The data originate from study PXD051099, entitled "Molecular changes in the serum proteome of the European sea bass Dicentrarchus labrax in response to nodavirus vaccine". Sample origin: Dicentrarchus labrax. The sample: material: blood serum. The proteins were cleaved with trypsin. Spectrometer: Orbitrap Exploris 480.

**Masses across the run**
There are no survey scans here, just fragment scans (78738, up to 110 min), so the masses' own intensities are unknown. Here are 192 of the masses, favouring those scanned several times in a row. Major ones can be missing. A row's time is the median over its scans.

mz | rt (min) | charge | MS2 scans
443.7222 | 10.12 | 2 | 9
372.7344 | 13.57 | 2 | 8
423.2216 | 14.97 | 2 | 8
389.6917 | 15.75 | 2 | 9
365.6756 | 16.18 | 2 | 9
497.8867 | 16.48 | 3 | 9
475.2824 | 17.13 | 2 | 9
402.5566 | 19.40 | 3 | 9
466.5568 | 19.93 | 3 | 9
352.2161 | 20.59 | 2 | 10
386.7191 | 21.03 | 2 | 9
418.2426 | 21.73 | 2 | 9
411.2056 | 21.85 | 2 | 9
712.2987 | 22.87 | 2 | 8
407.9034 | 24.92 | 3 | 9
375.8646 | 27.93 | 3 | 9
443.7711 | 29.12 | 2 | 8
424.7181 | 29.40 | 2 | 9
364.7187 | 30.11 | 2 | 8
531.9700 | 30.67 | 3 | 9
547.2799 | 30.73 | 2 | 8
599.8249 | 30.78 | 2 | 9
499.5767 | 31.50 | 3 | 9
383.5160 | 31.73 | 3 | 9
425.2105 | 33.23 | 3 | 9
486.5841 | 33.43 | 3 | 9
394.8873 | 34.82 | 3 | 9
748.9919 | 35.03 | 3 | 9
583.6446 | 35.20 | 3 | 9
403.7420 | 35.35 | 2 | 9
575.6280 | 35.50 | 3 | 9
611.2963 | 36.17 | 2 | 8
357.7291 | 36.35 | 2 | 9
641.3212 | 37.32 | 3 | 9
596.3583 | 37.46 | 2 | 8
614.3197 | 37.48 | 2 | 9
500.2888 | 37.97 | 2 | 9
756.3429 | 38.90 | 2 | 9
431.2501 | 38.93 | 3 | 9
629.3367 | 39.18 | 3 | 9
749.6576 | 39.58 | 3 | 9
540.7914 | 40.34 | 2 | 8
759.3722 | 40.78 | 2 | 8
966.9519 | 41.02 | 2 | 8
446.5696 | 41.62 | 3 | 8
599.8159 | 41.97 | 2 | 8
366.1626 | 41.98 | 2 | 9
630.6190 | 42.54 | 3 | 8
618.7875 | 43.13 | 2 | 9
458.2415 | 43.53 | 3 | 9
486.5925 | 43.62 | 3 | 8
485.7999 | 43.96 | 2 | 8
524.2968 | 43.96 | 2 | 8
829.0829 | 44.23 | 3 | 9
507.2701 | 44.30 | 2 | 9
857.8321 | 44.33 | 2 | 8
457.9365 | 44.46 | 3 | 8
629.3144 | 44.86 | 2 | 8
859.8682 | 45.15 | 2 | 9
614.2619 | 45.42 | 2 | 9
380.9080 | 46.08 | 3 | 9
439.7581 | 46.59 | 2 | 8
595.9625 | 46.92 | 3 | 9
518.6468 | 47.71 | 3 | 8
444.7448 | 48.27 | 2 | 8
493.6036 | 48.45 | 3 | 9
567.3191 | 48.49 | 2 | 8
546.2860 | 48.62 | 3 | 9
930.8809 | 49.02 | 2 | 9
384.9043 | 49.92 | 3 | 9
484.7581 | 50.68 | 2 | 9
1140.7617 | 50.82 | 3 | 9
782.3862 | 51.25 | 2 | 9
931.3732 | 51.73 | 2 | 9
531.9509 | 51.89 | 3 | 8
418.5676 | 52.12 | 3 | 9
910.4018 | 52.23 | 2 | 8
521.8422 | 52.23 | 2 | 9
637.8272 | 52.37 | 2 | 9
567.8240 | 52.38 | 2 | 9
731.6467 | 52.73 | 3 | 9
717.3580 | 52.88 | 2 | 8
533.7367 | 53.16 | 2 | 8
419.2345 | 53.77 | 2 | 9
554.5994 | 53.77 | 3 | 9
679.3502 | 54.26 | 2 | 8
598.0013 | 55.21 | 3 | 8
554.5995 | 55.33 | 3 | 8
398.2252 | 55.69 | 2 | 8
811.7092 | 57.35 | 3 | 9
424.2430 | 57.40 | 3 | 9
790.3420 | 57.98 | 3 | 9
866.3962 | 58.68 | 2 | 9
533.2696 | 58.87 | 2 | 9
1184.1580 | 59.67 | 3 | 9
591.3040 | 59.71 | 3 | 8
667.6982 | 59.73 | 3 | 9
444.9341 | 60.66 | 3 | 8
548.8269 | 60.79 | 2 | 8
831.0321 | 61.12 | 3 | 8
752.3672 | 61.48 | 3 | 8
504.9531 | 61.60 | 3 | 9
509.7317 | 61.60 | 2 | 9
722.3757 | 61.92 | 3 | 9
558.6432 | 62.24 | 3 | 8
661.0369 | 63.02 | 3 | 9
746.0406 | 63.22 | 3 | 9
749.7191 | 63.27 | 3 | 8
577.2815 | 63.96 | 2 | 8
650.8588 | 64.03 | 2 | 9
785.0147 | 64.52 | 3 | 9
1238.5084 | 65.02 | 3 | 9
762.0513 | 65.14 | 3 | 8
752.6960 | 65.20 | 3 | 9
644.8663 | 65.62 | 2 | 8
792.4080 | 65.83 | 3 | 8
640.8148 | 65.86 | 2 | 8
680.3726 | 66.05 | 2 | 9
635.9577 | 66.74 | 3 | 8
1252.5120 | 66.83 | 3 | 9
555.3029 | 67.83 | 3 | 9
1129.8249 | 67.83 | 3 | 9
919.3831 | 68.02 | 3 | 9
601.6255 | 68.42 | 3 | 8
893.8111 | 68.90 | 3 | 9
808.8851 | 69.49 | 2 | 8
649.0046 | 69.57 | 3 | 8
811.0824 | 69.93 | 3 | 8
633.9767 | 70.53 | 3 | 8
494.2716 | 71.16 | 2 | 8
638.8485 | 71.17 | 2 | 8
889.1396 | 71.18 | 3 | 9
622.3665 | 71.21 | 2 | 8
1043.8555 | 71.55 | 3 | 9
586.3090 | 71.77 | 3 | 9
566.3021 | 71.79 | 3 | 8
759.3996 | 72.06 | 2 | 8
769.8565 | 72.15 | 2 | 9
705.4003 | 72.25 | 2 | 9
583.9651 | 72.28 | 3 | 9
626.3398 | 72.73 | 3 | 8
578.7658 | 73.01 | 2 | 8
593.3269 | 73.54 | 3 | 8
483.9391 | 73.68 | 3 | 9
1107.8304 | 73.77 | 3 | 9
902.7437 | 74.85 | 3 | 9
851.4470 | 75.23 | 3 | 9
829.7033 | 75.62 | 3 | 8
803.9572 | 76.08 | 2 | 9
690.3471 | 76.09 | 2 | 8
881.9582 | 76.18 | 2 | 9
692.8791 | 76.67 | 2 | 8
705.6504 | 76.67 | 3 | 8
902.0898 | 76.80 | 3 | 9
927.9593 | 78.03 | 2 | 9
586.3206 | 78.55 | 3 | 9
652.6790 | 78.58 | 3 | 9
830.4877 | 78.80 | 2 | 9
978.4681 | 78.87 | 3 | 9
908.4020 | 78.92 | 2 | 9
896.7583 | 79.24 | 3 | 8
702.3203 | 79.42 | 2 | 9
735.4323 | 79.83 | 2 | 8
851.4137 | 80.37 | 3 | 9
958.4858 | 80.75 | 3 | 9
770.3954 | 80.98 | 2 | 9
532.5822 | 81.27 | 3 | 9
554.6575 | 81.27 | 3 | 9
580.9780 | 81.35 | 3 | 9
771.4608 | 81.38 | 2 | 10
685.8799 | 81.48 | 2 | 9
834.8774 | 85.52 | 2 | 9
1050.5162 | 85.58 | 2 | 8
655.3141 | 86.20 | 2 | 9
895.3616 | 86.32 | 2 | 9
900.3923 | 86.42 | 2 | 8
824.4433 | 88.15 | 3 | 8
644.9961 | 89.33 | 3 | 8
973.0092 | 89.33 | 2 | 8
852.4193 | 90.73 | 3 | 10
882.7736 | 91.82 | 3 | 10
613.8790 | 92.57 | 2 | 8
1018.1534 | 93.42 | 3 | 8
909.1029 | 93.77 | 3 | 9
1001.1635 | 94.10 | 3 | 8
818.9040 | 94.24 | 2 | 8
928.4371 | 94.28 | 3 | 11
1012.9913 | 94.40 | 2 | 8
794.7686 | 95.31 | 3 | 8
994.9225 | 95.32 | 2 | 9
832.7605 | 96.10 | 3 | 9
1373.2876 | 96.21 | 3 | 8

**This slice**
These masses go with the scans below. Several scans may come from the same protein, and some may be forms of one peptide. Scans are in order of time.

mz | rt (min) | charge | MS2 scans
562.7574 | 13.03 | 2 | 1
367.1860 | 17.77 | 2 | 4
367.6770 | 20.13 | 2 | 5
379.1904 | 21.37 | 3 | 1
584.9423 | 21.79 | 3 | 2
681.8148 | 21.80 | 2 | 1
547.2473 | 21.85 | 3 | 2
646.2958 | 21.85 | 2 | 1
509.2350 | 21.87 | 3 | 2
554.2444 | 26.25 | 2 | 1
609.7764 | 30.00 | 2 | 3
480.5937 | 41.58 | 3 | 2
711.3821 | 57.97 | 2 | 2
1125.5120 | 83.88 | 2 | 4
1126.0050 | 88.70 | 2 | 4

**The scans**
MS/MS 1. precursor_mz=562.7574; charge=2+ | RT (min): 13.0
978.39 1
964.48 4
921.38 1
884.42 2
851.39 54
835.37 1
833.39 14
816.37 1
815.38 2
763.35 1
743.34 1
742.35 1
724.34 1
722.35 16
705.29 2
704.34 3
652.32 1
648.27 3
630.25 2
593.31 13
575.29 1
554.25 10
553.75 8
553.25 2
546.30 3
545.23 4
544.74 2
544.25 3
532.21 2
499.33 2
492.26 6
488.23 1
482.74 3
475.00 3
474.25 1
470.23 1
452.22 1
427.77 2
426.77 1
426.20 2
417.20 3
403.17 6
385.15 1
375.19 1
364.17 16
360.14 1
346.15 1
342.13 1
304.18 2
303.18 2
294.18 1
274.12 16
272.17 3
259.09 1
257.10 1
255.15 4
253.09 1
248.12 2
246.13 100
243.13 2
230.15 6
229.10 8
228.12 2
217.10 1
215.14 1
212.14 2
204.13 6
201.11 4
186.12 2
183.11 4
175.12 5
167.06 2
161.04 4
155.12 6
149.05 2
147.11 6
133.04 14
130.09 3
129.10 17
Labelled peaks: y1 at 147.11 | y2 at 204.13 | y3 at 364.17 | y4 at 492.26 | y5 at 593.31 | y6 at 722.35 | y7 at 851.39 | y7++ at 426.20 | y8 at 964.48 | y8++ at 482.74 | b2 at 274.12 | b3 at 403.17 | b4 at 532.21 | b7 at 921.38 | y1-H2O at 129.10 | y1-NH3 at 130.09 | y2-H2O at 186.12 | y3-H2O at 346.15 | y6-H2O at 704.34 | y7-H2O at 833.39 | y7-H2O++ at 417.20 | b3-H2O at 385.15 | b6-H2O at 743.34 | a1 at 133.04 | a2 at 246.13 | parent-H2O++ at 553.75 | parent-NH3++ at 554.25 | int. TK-H2O at 212.14 | int. IE-CO at 215.14 | int. TK at 230.15 | int. IE at 243.13 | int. EE at 259.09 | int. EET-H2O at 342.13 | int. EET at 360.14 | int. EETK at 488.23
Best candidate: C(+57.02)IEETKC(+57.02)GK, 0.99

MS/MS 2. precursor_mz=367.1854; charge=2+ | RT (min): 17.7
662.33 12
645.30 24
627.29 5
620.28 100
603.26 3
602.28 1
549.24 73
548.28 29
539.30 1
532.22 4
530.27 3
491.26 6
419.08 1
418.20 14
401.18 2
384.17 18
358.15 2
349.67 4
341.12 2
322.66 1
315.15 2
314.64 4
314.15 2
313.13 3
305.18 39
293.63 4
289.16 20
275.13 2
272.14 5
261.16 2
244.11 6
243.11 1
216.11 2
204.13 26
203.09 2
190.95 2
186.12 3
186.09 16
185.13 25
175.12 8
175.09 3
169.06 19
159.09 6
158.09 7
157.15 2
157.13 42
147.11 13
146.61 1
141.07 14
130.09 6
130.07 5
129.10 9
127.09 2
Labelled peaks: y1 at 147.11 | y2 at 204.13 | y3 at 305.18 | y4 at 491.26 | y5 at 548.28 | y6 at 662.33 | b2 at 186.09 | b3 at 243.11 | y1-H2O at 129.10 | y1-NH3 at 130.09 | y2-H2O at 186.12 | y5-H2O at 530.27 | y6-NH3 at 645.30 | y6-H2O++ at 322.66 | b2-NH3 at 169.06 | a2 at 158.09 | imm(W) at 159.09
Best candidate: ANGWTGK, 0.99

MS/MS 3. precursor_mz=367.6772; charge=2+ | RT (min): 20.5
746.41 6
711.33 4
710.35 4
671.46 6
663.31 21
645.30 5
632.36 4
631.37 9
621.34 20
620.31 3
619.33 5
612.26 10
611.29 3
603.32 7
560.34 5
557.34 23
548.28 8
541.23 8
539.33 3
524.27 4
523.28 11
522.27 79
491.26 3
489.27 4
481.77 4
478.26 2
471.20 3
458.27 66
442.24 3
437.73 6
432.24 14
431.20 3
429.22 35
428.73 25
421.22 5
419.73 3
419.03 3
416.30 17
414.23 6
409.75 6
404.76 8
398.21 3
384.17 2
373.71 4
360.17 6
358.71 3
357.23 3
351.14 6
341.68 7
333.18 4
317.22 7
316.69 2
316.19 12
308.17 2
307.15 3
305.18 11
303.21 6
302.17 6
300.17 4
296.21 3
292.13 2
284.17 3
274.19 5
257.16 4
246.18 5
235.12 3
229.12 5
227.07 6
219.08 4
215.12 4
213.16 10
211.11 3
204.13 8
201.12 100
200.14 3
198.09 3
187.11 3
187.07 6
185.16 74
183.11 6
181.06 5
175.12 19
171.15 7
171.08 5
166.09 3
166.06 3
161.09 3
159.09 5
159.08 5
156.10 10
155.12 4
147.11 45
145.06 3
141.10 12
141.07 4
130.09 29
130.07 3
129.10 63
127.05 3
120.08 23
Compared with scan 2, this peptide measures about 0.98 Da heavier. The peaks in common include that scan's y1, y2, y3, y4 and y5. Shifted by that mass: scan 2's b2 to 187.07, y6 to 663.31.
Labelled peaks: y1 at 147.11 | y2 at 204.13 | y3 at 305.18 | y4 at 491.26 | y5 at 548.28 | y6 at 663.31 | b2 at 187.07 | y1-H2O at 129.10 | y1-NH3 at 130.09 | y2-NH3 at 187.11 | y6-H2O at 645.30 | b3-NH3 at 227.07 | a2 at 159.08 | imm(W) at 159.09
Best candidate: AN(+0.98)GWTGK, 0.90

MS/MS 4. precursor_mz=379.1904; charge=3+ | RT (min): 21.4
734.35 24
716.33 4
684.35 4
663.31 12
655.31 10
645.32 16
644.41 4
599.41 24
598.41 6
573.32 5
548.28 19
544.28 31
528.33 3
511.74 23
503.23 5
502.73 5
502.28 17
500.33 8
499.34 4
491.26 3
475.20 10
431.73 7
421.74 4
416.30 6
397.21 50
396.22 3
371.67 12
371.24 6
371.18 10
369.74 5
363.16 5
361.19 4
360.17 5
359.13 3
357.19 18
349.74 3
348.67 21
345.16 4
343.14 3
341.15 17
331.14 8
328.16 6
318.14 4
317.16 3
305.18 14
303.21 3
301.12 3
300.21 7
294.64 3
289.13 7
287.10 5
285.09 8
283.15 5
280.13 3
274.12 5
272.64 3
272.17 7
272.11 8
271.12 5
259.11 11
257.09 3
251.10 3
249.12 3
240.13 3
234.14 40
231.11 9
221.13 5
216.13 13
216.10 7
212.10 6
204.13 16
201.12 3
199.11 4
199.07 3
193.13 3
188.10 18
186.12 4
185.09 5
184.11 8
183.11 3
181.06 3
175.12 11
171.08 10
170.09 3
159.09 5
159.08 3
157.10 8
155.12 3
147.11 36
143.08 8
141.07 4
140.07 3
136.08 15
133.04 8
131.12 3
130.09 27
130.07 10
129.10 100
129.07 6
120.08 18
Compared with scan 3, the neutral mass is about 401.21 Da heavier. Recurring here: scan 3's y1, y2, y3, y4, y5 and y6.
Labelled peaks: y1 at 147.11 | y2 at 204.13 | y3 at 305.18 | y4 at 491.26 | y5 at 548.28 | y6 at 663.31 | y7 at 734.35 | y8++ at 431.73 | y9++ at 511.74 | b2 at 274.12 | b5++ at 294.64 | y1-H2O at 129.10 | y1-NH3 at 130.09 | y2-H2O at 186.12 | y7-H2O at 716.33 | y9-H2O++ at 502.73 | y9-NH3++ at 503.23 | int. GWT at 345.16 | int. N(+0.98)GW at 359.13 | int. C(+57.02)KA at 360.17 | int. C(+57.02)KAN(+0.98) at 475.20 | imm(C(cam)) at 133.04 | imm(W) at 159.09
Best candidate: IC(+57.02)KAN(+0.98)GWTGK, 0.99

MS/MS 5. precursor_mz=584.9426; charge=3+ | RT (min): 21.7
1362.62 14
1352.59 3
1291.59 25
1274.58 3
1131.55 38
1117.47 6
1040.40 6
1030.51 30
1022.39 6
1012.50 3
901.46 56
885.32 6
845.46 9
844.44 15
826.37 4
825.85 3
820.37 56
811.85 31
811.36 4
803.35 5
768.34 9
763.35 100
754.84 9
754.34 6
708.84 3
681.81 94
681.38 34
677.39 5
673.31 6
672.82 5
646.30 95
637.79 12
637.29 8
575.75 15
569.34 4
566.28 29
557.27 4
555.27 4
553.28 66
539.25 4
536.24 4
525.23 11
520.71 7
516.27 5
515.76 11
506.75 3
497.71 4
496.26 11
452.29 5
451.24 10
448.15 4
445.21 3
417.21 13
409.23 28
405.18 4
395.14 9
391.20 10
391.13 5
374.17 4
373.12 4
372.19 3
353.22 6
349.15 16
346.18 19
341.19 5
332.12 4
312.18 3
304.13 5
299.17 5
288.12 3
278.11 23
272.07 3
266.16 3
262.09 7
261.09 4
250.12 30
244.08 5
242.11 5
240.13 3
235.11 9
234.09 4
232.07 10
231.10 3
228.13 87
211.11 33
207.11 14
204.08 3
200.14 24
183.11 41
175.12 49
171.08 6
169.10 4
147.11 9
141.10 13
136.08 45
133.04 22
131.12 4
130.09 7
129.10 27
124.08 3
Labelled peaks: y1 at 175.12 | y2 at 312.18 | y3 at 409.23 | y4 at 496.26 | y5 at 553.28 | y6 at 681.38 | y6++ at 341.19 | y7 at 844.44 | y8 at 901.46 | y8++ at 451.24 | y9 at 1030.51 | y9++ at 515.76 | y10 at 1131.55 | y10++ at 566.28 | y11 at 1291.59 | y11++ at 646.30 | y12 at 1362.62 | y12++ at 681.81 | y13++ at 763.35 | y14++ at 820.37 | b2 at 228.13 | b3 at 391.20 | y9-H2O at 1012.50 | y9-H2O++ at 506.75 | y10-H2O++ at 557.27 | y11-H2O++ at 637.29 | y11-NH3++ at 637.79 | y12-H2O++ at 672.82 | y12-NH3++ at 673.31 | y13-H2O++ at 754.34 | y13-NH3++ at 754.84 | y14-H2O++ at 811.36 | y14-NH3++ at 811.85 | b2-NH3 at 211.11 | b3-NH3 at 374.17 | b4-NH3 at 445.21 | a2 at 200.14 | int. AC(+57.02)-CO at 204.08 | int. YA-CO at 207.11 | int. TE at 231.10 | int. AC(+57.02) at 232.07 | int. C(+57.02)T-CO at 234.09 | int. YA at 235.11 | int. GSP at 242.11 | int. C(+57.02)T-H2O at 244.08 | int. NY-CO at 250.12 | int. C(+57.02)T at 262.09 | int. NY at 278.11 | int. TEG at 288.12 | int. NYA at 349.15 | int. C(+57.02)TE-H2O at 373.12 | int. C(+57.02)TE at 391.13 | int. YAC(+57.02) at 395.14 | int. C(+57.02)TEG at 448.15 | imm(C(cam)) at 133.04 | imm(Y) at 136.08
Best candidate: INYAC(+57.02)TEGYKGSPHR, 0.99

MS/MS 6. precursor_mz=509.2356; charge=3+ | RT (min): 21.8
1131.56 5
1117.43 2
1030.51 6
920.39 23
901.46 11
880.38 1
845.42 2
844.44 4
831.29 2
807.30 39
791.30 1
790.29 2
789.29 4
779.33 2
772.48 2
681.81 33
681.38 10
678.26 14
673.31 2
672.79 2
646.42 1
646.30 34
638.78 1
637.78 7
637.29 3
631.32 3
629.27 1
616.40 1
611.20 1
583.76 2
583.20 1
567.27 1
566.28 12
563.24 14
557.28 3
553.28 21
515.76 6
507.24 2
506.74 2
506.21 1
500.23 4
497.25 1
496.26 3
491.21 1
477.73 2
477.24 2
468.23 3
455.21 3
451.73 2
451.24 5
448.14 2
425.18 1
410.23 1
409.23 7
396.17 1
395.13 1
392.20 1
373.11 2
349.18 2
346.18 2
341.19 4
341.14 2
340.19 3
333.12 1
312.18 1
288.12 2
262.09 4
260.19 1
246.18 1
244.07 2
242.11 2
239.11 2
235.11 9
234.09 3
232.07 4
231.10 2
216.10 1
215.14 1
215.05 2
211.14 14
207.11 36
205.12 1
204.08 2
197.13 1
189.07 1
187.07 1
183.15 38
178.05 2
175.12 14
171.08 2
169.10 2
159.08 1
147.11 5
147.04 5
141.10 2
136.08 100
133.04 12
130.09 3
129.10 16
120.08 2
Relative to scan 5, this peptide measures about 227.12 Da lighter. Recurring here: scan 5's y8, y8++, y9, y9++, y10, y10++, y11++ and y12++.
Labelled peaks: y1 at 175.12 | y2 at 312.18 | y3 at 409.23 | y3++ at 205.12 | y4 at 496.26 | y5 at 553.28 | y6 at 681.38 | y7 at 844.44 | y8 at 901.46 | y8++ at 451.24 | y9 at 1030.51 | y9++ at 515.76 | y10 at 1131.56 | y10++ at 566.28 | y11++ at 646.30 | y12++ at 681.81 | b2 at 235.11 | y9-NH3++ at 507.24 | y10-H2O++ at 557.28 | y11-H2O++ at 637.29 | y11-NH3++ at 637.78 | a2 at 207.11 | int. EG-CO at 159.08 | int. EG at 187.07 | int. AC(+57.02)-CO at 204.08 | int. TE at 231.10 | int. AC(+57.02) at 232.07 | int. C(+57.02)T-CO at 234.09 | int. GSP at 242.11 | int. C(+57.02)T-H2O at 244.07 | int. C(+57.02)T at 262.09 | int. AC(+57.02)T at 333.12 | imm(C(cam)) at 133.04 | imm(Y) at 136.08
Best candidate: YAC(+57.02)TEGYKGSPHR, 0.99

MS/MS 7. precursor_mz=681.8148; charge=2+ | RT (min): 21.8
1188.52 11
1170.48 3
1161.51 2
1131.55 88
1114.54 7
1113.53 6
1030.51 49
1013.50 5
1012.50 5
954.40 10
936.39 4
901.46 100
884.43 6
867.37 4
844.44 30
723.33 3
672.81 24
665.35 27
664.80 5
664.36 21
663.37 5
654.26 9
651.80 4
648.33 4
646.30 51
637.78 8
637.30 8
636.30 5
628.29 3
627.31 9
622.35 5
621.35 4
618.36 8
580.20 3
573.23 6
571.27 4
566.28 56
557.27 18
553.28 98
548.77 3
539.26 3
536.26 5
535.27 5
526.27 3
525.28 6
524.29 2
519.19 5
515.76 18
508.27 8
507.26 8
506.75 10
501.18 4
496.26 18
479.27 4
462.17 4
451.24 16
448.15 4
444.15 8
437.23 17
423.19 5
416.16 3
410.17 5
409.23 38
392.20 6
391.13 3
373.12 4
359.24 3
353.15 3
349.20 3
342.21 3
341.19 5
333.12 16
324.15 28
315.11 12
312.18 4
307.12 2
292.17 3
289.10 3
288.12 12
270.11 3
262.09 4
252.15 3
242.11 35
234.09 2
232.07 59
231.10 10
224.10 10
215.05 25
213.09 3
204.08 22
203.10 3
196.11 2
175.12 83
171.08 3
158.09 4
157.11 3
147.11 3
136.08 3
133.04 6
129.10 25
Relative to scan 6, the neutral mass is about 163.07 Da lighter. Recurring here: that scan's y7, y8, y8++, y9, y9++, y10, y10++ and y11++.
Labelled peaks: y1 at 175.12 | y2 at 312.18 | y3 at 409.23 | y4 at 496.26 | y5 at 553.28 | y6++ at 341.19 | y7 at 844.44 | y8 at 901.46 | y8++ at 451.24 | y9 at 1030.51 | y9++ at 515.76 | y10 at 1131.55 | y10++ at 566.28 | y11++ at 646.30 | b2 at 232.07 | b3 at 333.12 | b4 at 462.17 | b5 at 519.19 | b8 at 867.37 | b9 at 954.40 | b11 at 1188.52 | y1-H2O at 157.11 | y1-NH3 at 158.09 | y3-NH3 at 392.20 | y5-NH3 at 536.26 | y6-H2O at 663.37 | y8-NH3 at 884.43 | y9-H2O at 1012.50 | y9-H2O++ at 506.75 | y10-H2O at 1113.53 | y10-NH3 at 1114.54 | y10-H2O++ at 557.27 | y11-NH3++ at 637.78 | b3-H2O at 315.11 | b4-H2O at 444.15 | b5-H2O at 501.18 | b9-H2O at 936.39 | a2 at 204.08 | parent-H2O++ at 672.81 | int. TE-CO at 203.10 | int. TE-H2O at 213.09 | int. GSP-H2O at 224.10 | int. TE at 231.10 | int. C(+57.02)T-CO at 234.09 | int. GSP at 242.11 | int. C(+57.02)T at 262.09 | int. TEG-H2O at 270.11 | int. TEG at 288.12 | int. YK at 292.17 | int. C(+57.02)TE-H2O at 373.12 | int. C(+57.02)TE at 391.13 | int. C(+57.02)TEG at 448.15 | imm(C(cam)) at 133.04 | imm(Y) at 136.08 | y9-H2O 13C at 1013.50
Best candidate: AC(+57.02)TEGYKGSPHR, 0.99

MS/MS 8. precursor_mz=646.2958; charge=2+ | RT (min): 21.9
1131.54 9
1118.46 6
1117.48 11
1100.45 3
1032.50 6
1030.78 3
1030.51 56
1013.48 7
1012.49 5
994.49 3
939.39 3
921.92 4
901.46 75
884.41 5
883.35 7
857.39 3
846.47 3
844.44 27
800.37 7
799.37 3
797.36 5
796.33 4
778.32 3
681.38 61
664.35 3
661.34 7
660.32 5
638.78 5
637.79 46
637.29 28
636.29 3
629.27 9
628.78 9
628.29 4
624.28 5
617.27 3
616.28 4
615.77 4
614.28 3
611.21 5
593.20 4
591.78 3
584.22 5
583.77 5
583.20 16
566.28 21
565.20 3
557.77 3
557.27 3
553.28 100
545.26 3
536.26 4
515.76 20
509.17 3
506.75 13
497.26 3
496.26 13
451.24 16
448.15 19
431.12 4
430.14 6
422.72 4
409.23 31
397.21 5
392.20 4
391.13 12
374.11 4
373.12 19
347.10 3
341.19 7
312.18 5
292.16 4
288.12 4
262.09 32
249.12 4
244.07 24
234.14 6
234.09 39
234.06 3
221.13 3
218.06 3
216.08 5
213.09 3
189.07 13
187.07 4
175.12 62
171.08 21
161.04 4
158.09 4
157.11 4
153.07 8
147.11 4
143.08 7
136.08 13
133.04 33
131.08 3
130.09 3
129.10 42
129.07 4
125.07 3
Relative to scan 7, this peptide measures about 71.04 Da lighter. Recurring here: scan 7's y6++, y7, y8, y8++, y9, y9++, y10 and y10++. Shifted by that mass: that scan's b3 to 262.09 (b2 here), b4 to 391.13 (b3 here), b5 to 448.15 (b4 here), b8 to 796.33 (b7 here), b9 to 883.35 (b8 here).
Labelled peaks: y1 at 175.12 | y2 at 312.18 | y3 at 409.23 | y4 at 496.26 | y5 at 553.28 | y6 at 681.38 | y6++ at 341.19 | y7 at 844.44 | y7++ at 422.72 | y8 at 901.46 | y8++ at 451.24 | y9 at 1030.51 | y9++ at 515.76 | y10 at 1131.54 | y10++ at 566.28 | b2 at 262.09 | b3 at 391.13 | b4 at 448.15 | b5 at 611.21 | b7 at 796.33 | b8 at 883.35 | b10 at 1117.48 | y1-H2O at 157.11 | y1-NH3 at 158.09 | y3-NH3 at 392.20 | y5-NH3 at 536.26 | y6-NH3 at 664.35 | y9-H2O at 1012.49 | y9-NH3 at 1013.48 | y9-H2O++ at 506.75 | y10-H2O++ at 557.27 | y10-NH3++ at 557.77 | b2-H2O at 244.07 | b3-H2O at 373.12 | b4-H2O at 430.14 | b5-H2O at 593.20 | b7-H2O at 778.32 | b10-NH3 at 1100.45 | a1 at 133.04 | a2 at 234.09 | parent-H2O++ at 637.29 | parent-NH3++ at 637.79 | int. EG at 187.07 | int. TEG at 288.12 | int. YK at 292.16 | imm(Y) at 136.08
Best candidate: C(+57.02)TEGYKGSPHR, 0.99

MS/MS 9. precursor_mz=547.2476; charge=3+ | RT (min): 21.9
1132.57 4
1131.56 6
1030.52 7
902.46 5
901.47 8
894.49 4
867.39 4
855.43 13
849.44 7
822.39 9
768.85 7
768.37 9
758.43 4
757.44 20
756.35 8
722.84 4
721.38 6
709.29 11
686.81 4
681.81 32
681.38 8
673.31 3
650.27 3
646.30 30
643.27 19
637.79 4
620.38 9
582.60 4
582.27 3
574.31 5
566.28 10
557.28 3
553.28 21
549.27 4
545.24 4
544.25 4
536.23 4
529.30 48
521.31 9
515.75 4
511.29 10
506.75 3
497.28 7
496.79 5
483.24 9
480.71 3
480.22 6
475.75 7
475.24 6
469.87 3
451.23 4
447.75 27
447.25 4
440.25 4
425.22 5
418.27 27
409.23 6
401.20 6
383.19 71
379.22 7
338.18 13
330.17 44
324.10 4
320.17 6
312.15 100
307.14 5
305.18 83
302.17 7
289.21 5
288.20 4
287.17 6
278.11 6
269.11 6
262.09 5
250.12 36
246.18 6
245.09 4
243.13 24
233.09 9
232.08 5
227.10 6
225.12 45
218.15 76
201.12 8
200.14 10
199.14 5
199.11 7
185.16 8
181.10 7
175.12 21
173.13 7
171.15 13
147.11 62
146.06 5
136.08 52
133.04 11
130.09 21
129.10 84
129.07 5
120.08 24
Against scan 5, this peptide measures about 113.08 Da lighter. Recurring here: that scan's y8, y8++, y9, y9++, y10, y10++, y11++ and y12++. Shifted by that mass: scan 5's b3 to 278.11 (b2 here).
Labelled peaks: y1 at 175.12 | y3 at 409.23 | y5 at 553.28 | y6 at 681.38 | y8 at 901.47 | y8++ at 451.23 | y9 at 1030.52 | y9++ at 515.75 | y10 at 1131.56 | y10++ at 566.28 | y11++ at 646.30 | y12++ at 681.81 | b2 at 278.11 | y9-H2O++ at 506.75 | y10-H2O++ at 557.28 | y11-NH3++ at 637.79 | y12-NH3++ at 673.31 | a2 at 250.12 | imm(C(cam)) at 133.04 | imm(Y) at 136.08
Best candidate: NYAC(+57.02)TEGYKGSPHR, 0.99

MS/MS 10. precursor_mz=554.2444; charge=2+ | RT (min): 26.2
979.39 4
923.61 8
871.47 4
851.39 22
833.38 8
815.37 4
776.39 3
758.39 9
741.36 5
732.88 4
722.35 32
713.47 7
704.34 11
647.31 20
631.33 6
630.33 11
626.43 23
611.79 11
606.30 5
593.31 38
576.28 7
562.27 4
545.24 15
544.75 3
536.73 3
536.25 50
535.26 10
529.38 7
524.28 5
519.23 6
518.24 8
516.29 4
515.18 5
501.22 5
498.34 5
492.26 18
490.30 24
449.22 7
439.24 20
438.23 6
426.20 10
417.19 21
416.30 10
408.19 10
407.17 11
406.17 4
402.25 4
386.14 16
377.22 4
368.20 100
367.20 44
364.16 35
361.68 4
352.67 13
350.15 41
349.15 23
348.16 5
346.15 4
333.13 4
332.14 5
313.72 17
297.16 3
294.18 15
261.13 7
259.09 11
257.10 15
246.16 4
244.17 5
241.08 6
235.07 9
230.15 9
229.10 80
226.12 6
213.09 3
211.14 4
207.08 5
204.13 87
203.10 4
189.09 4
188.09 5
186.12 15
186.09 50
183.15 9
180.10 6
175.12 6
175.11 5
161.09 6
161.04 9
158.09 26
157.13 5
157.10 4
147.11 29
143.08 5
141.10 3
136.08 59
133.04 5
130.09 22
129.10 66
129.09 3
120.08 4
Relative to scan 1, this peptide measures about 17.03 Da lighter. Shared peaks include scan 1's y1, y2, y3, y4, y5, y6, y7 and y7++. Shifted by that mass: scan 1's b2 to 257.10, b3 to 386.14, b4 to 515.18.
Labelled peaks: y1 at 147.11 | y2 at 204.13 | y3 at 364.16 | y4 at 492.26 | y5 at 593.31 | y5++ at 297.16 | y6 at 722.35 | y6++ at 361.68 | y7 at 851.39 | y7++ at 426.20 | b2 at 257.10 | b3 at 386.14 | b4 at 515.18 | y1-H2O at 129.10 | y1-NH3 at 130.09 | y2-H2O at 186.12 | y3-H2O at 346.15 | y5-NH3 at 576.28 | y6-H2O at 704.34 | y6-H2O++ at 352.67 | y7-H2O at 833.38 | y7-H2O++ at 417.19 | a2 at 229.10 | parent-H2O++ at 545.24 | imm(C(cam)) at 133.04
Best candidate: C(+39.99)IEETKC(+57.02)GK, 0.75

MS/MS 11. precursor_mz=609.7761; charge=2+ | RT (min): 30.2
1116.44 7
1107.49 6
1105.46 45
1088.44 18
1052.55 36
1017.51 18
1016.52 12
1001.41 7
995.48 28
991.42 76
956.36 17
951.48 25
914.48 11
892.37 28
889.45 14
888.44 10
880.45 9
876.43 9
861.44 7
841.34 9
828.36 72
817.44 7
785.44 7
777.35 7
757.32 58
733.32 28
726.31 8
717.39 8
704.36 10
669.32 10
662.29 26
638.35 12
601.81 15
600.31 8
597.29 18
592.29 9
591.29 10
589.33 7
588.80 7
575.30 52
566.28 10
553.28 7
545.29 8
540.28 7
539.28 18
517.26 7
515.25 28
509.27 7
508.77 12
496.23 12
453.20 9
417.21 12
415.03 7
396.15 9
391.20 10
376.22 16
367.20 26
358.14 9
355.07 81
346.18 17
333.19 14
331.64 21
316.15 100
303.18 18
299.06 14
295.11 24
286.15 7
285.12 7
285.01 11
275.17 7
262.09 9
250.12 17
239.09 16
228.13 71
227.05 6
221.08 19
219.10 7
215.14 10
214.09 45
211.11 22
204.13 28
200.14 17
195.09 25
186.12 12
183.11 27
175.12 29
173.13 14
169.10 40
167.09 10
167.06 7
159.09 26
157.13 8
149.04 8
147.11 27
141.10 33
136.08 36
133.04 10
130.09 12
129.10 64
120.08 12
Compared with scan 5, this peptide measures about 534.27 Da lighter. The peaks in common include scan 5's b2 and b3. Moved by the same mass: scan 5's y6 to 147.11 (y1 here), y8 to 367.20 (y3 here), y10 to 597.29 (y5 here), y11 to 757.32 (y6 here), y12 to 828.36 (y7 here).
Labelled peaks: y1 at 147.11 | y3 at 367.20 | y5 at 597.29 | y6 at 757.32 | y7 at 828.36 | y8 at 991.42 | y9 at 1105.46 | b2 at 228.13 | b3 at 391.20 | y1-H2O at 129.10 | y1-NH3 at 130.09 | y9-NH3 at 1088.44 | b2-NH3 at 211.11 | a2 at 200.14 | imm(C(cam)) at 133.04 | imm(Y) at 136.08
Best candidate: INYAC(+57.02)TEGYK, 0.98
Looks chimeric with: KEADAM(+15.99)AVDGGQVYTAGK (3+), giving y2 at 204.13 | y3 at 275.17 | y4 at 376.22 | b5 at 515.25 | y5 at 539.28 | y6 at 638.35 | b7 at 733.32 | y9 at 880.45 | y10 at 995.48

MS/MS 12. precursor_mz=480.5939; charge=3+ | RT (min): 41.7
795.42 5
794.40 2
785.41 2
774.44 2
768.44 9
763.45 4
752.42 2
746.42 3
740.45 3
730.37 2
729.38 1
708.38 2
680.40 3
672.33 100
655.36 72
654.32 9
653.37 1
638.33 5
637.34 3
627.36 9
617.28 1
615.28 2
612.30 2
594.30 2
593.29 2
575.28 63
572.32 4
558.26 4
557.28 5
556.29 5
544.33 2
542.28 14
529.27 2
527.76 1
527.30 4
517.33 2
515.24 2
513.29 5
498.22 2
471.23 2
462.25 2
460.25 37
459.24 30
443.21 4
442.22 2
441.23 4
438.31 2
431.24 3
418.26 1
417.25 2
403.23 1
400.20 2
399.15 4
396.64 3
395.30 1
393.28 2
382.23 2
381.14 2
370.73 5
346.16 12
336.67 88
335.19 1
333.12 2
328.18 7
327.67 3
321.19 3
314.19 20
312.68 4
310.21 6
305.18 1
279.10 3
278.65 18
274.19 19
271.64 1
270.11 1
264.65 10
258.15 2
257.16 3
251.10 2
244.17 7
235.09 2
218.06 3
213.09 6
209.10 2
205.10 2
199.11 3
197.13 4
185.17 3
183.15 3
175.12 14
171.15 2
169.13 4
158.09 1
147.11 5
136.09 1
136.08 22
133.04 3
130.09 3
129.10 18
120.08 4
Labelled peaks: y1 at 175.12 | y2 at 274.19 | y3 at 403.23 | y4 at 460.25 | y5 at 575.28 | y6 at 672.33 | y6++ at 336.67 | y7 at 785.41 | b2 at 218.06 | b3 at 346.16 | b4 at 459.24 | b5 at 556.29 | b5++ at 278.65 | b6 at 655.36 | b6++ at 328.18 | b7 at 768.44 | y1-NH3 at 158.09 | y2-NH3 at 257.16 | y6-H2O at 654.32 | y6-H2O++ at 327.67 | b4-H2O at 441.23 | b6-H2O at 637.34 | b6-NH3 at 638.33 | a1 at 133.04 | a4 at 431.24 | a6 at 627.36 | a7 at 740.45 | int. PV-CO at 169.13 | int. PV at 197.13 | int. PN(+0.98) at 213.09 | int. PN(+0.98)G at 270.11 | int. IPV at 310.21 | int. PN(+0.98)GE at 399.15 | int. KIPV at 438.31 | int. PN(+0.98)GEV at 498.22
Best candidate: C(+57.02)GKIPVIPN(+0.98)GEVR, 0.99

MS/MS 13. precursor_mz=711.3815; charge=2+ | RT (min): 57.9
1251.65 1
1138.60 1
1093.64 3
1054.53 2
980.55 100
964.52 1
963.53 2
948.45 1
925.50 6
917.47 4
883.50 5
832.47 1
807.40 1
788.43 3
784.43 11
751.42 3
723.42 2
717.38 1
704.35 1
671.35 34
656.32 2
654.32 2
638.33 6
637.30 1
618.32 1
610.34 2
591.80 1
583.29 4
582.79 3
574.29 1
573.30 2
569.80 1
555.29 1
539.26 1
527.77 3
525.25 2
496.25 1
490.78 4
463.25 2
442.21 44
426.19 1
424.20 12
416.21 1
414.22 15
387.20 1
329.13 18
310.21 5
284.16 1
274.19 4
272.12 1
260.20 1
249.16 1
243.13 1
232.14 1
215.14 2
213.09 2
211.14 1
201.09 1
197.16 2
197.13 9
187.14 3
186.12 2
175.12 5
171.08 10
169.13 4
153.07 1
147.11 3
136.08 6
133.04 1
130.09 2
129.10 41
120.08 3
Labelled peaks: y1 at 175.12 | y2 at 274.19 | y5 at 574.29 | y6 at 671.35 | y7 at 784.43 | y8 at 883.50 | y9 at 980.55 | y9++ at 490.78 | y10 at 1093.64 | b3 at 329.13 | b4 at 442.21 | b5 at 539.26 | b6 at 638.33 | b7 at 751.42 | y6-NH3 at 654.32 | y9-NH3 at 963.53 | b4-H2O at 424.20 | a4 at 414.22 | a7 at 723.42 | int. PV-CO at 169.13 | int. GK at 186.12 | int. PV at 197.13 | int. IP at 211.14 | int. IPV at 310.21
Best candidate: C(+39.99)GKIPVIPNGEVR, 0.70

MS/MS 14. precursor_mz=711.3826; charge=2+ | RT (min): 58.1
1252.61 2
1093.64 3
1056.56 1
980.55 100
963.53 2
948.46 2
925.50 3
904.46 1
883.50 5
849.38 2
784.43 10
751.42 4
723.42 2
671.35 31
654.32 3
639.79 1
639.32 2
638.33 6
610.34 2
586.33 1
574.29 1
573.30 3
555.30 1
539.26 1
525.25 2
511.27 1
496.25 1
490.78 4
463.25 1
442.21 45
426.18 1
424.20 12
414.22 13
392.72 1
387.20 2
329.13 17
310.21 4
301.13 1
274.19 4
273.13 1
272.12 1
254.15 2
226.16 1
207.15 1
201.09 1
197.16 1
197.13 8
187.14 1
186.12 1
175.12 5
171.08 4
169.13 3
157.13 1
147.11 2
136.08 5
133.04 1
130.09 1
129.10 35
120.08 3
Labelled peaks: y1 at 175.12 | y2 at 274.19 | y5 at 574.29 | y6 at 671.35 | y7 at 784.43 | y7++ at 392.72 | y8 at 883.50 | y9 at 980.55 | y9++ at 490.78 | y10 at 1093.64 | b3 at 329.13 | b4 at 442.21 | b5 at 539.26 | b6 at 638.33 | b7 at 751.42 | y6-NH3 at 654.32 | y9-NH3 at 963.53 | b4-H2O at 424.20 | a4 at 414.22 | a5 at 511.27 | a6 at 610.34 | a7 at 723.42 | int. PV-CO at 169.13 | int. GK at 186.12 | int. PV at 197.13 | int. IPV at 310.21
Best candidate: C(+39.99)GKIPVIPNGEVR, 0.70

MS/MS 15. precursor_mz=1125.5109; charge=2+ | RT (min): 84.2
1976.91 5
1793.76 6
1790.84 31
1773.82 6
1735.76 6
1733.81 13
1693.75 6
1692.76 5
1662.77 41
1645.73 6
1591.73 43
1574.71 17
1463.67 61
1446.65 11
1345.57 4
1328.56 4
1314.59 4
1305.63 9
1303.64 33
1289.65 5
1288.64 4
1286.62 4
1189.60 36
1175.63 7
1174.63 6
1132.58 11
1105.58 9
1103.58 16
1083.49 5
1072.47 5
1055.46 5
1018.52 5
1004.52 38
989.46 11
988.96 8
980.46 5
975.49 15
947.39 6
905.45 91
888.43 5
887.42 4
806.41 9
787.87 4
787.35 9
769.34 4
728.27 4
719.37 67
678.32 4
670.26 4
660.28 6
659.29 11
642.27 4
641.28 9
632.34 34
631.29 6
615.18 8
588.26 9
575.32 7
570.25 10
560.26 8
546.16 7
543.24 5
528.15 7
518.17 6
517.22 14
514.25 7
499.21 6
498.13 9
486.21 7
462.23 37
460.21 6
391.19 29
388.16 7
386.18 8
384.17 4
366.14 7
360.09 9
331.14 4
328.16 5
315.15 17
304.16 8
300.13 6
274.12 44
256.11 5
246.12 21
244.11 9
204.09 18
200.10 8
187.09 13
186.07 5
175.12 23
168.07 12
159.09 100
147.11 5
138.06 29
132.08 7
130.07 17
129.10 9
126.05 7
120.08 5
Labelled peaks: y1 at 175.12 | y2 at 304.16 | y3 at 391.19 | y4 at 462.23 | y5 at 575.32 | y6 at 632.34 | y7 at 719.37 | y8 at 905.45 | y9 at 1004.52 | y10 at 1132.58 | y11 at 1189.60 | y12 at 1303.64 | y13 at 1463.67 | y14 at 1591.73 | y15 at 1662.77 | y16 at 1733.81 | y17 at 1790.84 | y18 at 1976.91 | y18++ at 988.96 | b2 at 274.12 | b4 at 517.22 | b5 at 588.26 | b7 at 787.35 | b8 at 947.39 | b12 at 1345.57 | y8-NH3 at 888.43 | y12-NH3 at 1286.62 | y13-NH3 at 1446.65 | y14-NH3 at 1574.71 | y15-NH3 at 1645.73 | y17-NH3 at 1773.82 | b2-H2O at 256.11 | b4-H2O at 499.21 | b5-H2O at 570.25 | b6-H2O at 641.28 | b7-H2O at 769.34 | b12-NH3 at 1328.56 | a2 at 246.12 | a5 at 560.26 | int. AQ at 200.10 | int. WG at 244.11 | int. NGQ at 300.13 | int. WGA at 315.15 | int. GAAQ at 328.16 | int. WSG at 331.14 | int. WGAA at 386.18 | imm(W) at 159.09 | y18++ 13C at 989.46
Best candidate: SWWGAAQC(+57.02)NGQVWSGLASER, 0.99

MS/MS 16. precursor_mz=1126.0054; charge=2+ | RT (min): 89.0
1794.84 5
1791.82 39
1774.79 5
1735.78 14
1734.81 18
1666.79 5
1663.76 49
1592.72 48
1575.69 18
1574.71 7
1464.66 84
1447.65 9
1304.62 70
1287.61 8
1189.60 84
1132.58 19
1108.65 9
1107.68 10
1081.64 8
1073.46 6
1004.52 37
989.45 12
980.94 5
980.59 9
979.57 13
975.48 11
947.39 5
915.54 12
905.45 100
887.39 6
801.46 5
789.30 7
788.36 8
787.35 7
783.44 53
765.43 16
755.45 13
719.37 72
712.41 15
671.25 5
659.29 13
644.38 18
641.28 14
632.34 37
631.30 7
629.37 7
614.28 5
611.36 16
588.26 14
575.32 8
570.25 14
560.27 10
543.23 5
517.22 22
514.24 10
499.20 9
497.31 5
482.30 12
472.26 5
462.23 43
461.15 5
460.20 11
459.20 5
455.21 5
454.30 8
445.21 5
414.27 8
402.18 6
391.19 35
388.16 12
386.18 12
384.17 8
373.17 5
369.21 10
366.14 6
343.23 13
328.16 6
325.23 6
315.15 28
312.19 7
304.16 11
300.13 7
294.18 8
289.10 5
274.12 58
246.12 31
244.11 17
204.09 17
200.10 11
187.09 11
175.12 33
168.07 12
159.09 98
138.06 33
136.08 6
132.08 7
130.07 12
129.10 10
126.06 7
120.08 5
Compared with scan 15, this peptide measures about 0.99 Da heavier. Shared peaks include scan 15's y4, y5, y6, y7, y8, y9, y10 and y11. Shifted by that mass: scan 15's y12 to 1304.62, y13 to 1464.66, y14 to 1592.72, y15 to 1663.76, y16 to 1734.81.
Labelled peaks: y1 at 175.12 | y2 at 304.16 | y3 at 391.19 | y4 at 462.23 | y5 at 575.32 | y6 at 632.34 | y7 at 719.37 | y8 at 905.45 | y9 at 1004.52 | y10 at 1132.58 | y11 at 1189.60 | y12 at 1304.62 | y13 at 1464.66 | y14 at 1592.72 | y15 at 1663.76 | y16 at 1734.81 | y17 at 1791.82 | y18++ at 989.45 | b2 at 274.12 | b3 at 460.20 | b4 at 517.22 | b5 at 588.26 | b6 at 659.29 | b7 at 787.35 | b8 at 947.39 | y14-H2O at 1574.71 | y14-NH3 at 1575.69 | y14-NH3++ at 788.36 | y17-NH3 at 1774.79 | y18-NH3++ at 980.94 | b4-H2O at 499.20 | b5-H2O at 570.25 | b6-H2O at 641.28 | a2 at 246.12 | int. AQ at 200.10 | int. WG at 244.11 | int. QC(+57.02) at 289.10 | int. WGA at 315.15 | int. GAAQ at 328.16 | int. WGAA at 386.18 | int. QC(+57.02)N(+0.98)G at 461.15 | imm(W) at 159.09
Best candidate: SWWGAAQC(+57.02)N(+0.98)GQVWSGLASER, 0.99

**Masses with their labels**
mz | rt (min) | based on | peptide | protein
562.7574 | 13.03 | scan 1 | C(+57.02)IEETKC(+57.02)GK | Sushi domain-containing protein (A0A8C4NNZ1)
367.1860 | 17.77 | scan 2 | ANGWTGK | Sushi domain-containing protein (A0A8C4NNZ1)
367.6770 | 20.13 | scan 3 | AN(+0.98)GWTGK | Sushi domain-containing protein (A0A8C4NNZ1)
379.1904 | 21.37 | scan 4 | IC(+57.02)KAN(+0.98)GWTGK | Sushi domain-containing protein (A0A8C4NNZ1)
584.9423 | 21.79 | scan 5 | INYAC(+57.02)TEGYKGSPHR | Sushi domain-containing protein (A0A8C4NNZ1)
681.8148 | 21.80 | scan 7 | AC(+57.02)TEGYKGSPHR | Sushi domain-containing protein (A0A8C4NNZ1)
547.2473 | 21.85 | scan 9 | NYAC(+57.02)TEGYKGSPHR | Sushi domain-containing protein (A0A8C4NNZ1)
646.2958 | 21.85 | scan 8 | C(+57.02)TEGYKGSPHR | Sushi domain-containing protein (A0A8C4NNZ1)
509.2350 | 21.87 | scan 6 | YAC(+57.02)TEGYKGSPHR | Sushi domain-containing protein (A0A8C4NNZ1)
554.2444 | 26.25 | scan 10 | C(+39.99)IEETKC(+57.02)GK (uncertain) | Sushi domain-containing protein (A0A8C4NNZ1), if the peptide is right
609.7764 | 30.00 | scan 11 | INYAC(+57.02)TEGYK | Sushi domain-containing protein (A0A8C4NNZ1)
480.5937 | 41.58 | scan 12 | C(+57.02)GKIPVIPN(+0.98)GEVR | Sushi domain-containing protein (A0A8C4NNZ1)
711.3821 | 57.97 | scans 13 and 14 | C(+39.99)GKIPVIPNGEVR (uncertain) | Sushi domain-containing protein (A0A8C4NNZ1), if the peptide is right
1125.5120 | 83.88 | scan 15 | SWWGAAQC(+57.02)NGQVWSGLASER | Sushi domain-containing protein (A0A8C4NNZ1)
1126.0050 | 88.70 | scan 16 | SWWGAAQC(+57.02)N(+0.98)GQVWSGLASER | Sushi domain-containing protein (A0A8C4NNZ1)

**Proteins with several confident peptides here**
- Scans 1, 2, 3, 4, 5, 6, 7, 8, 9, 11, 12, 15 and 16: 11 peptides of Sushi domain-containing protein (A0A8C4NNZ1). These scans cover residues 525-549 and 587-625 of its 1129 residues. Scans 10, 13 and 14 may belong here too.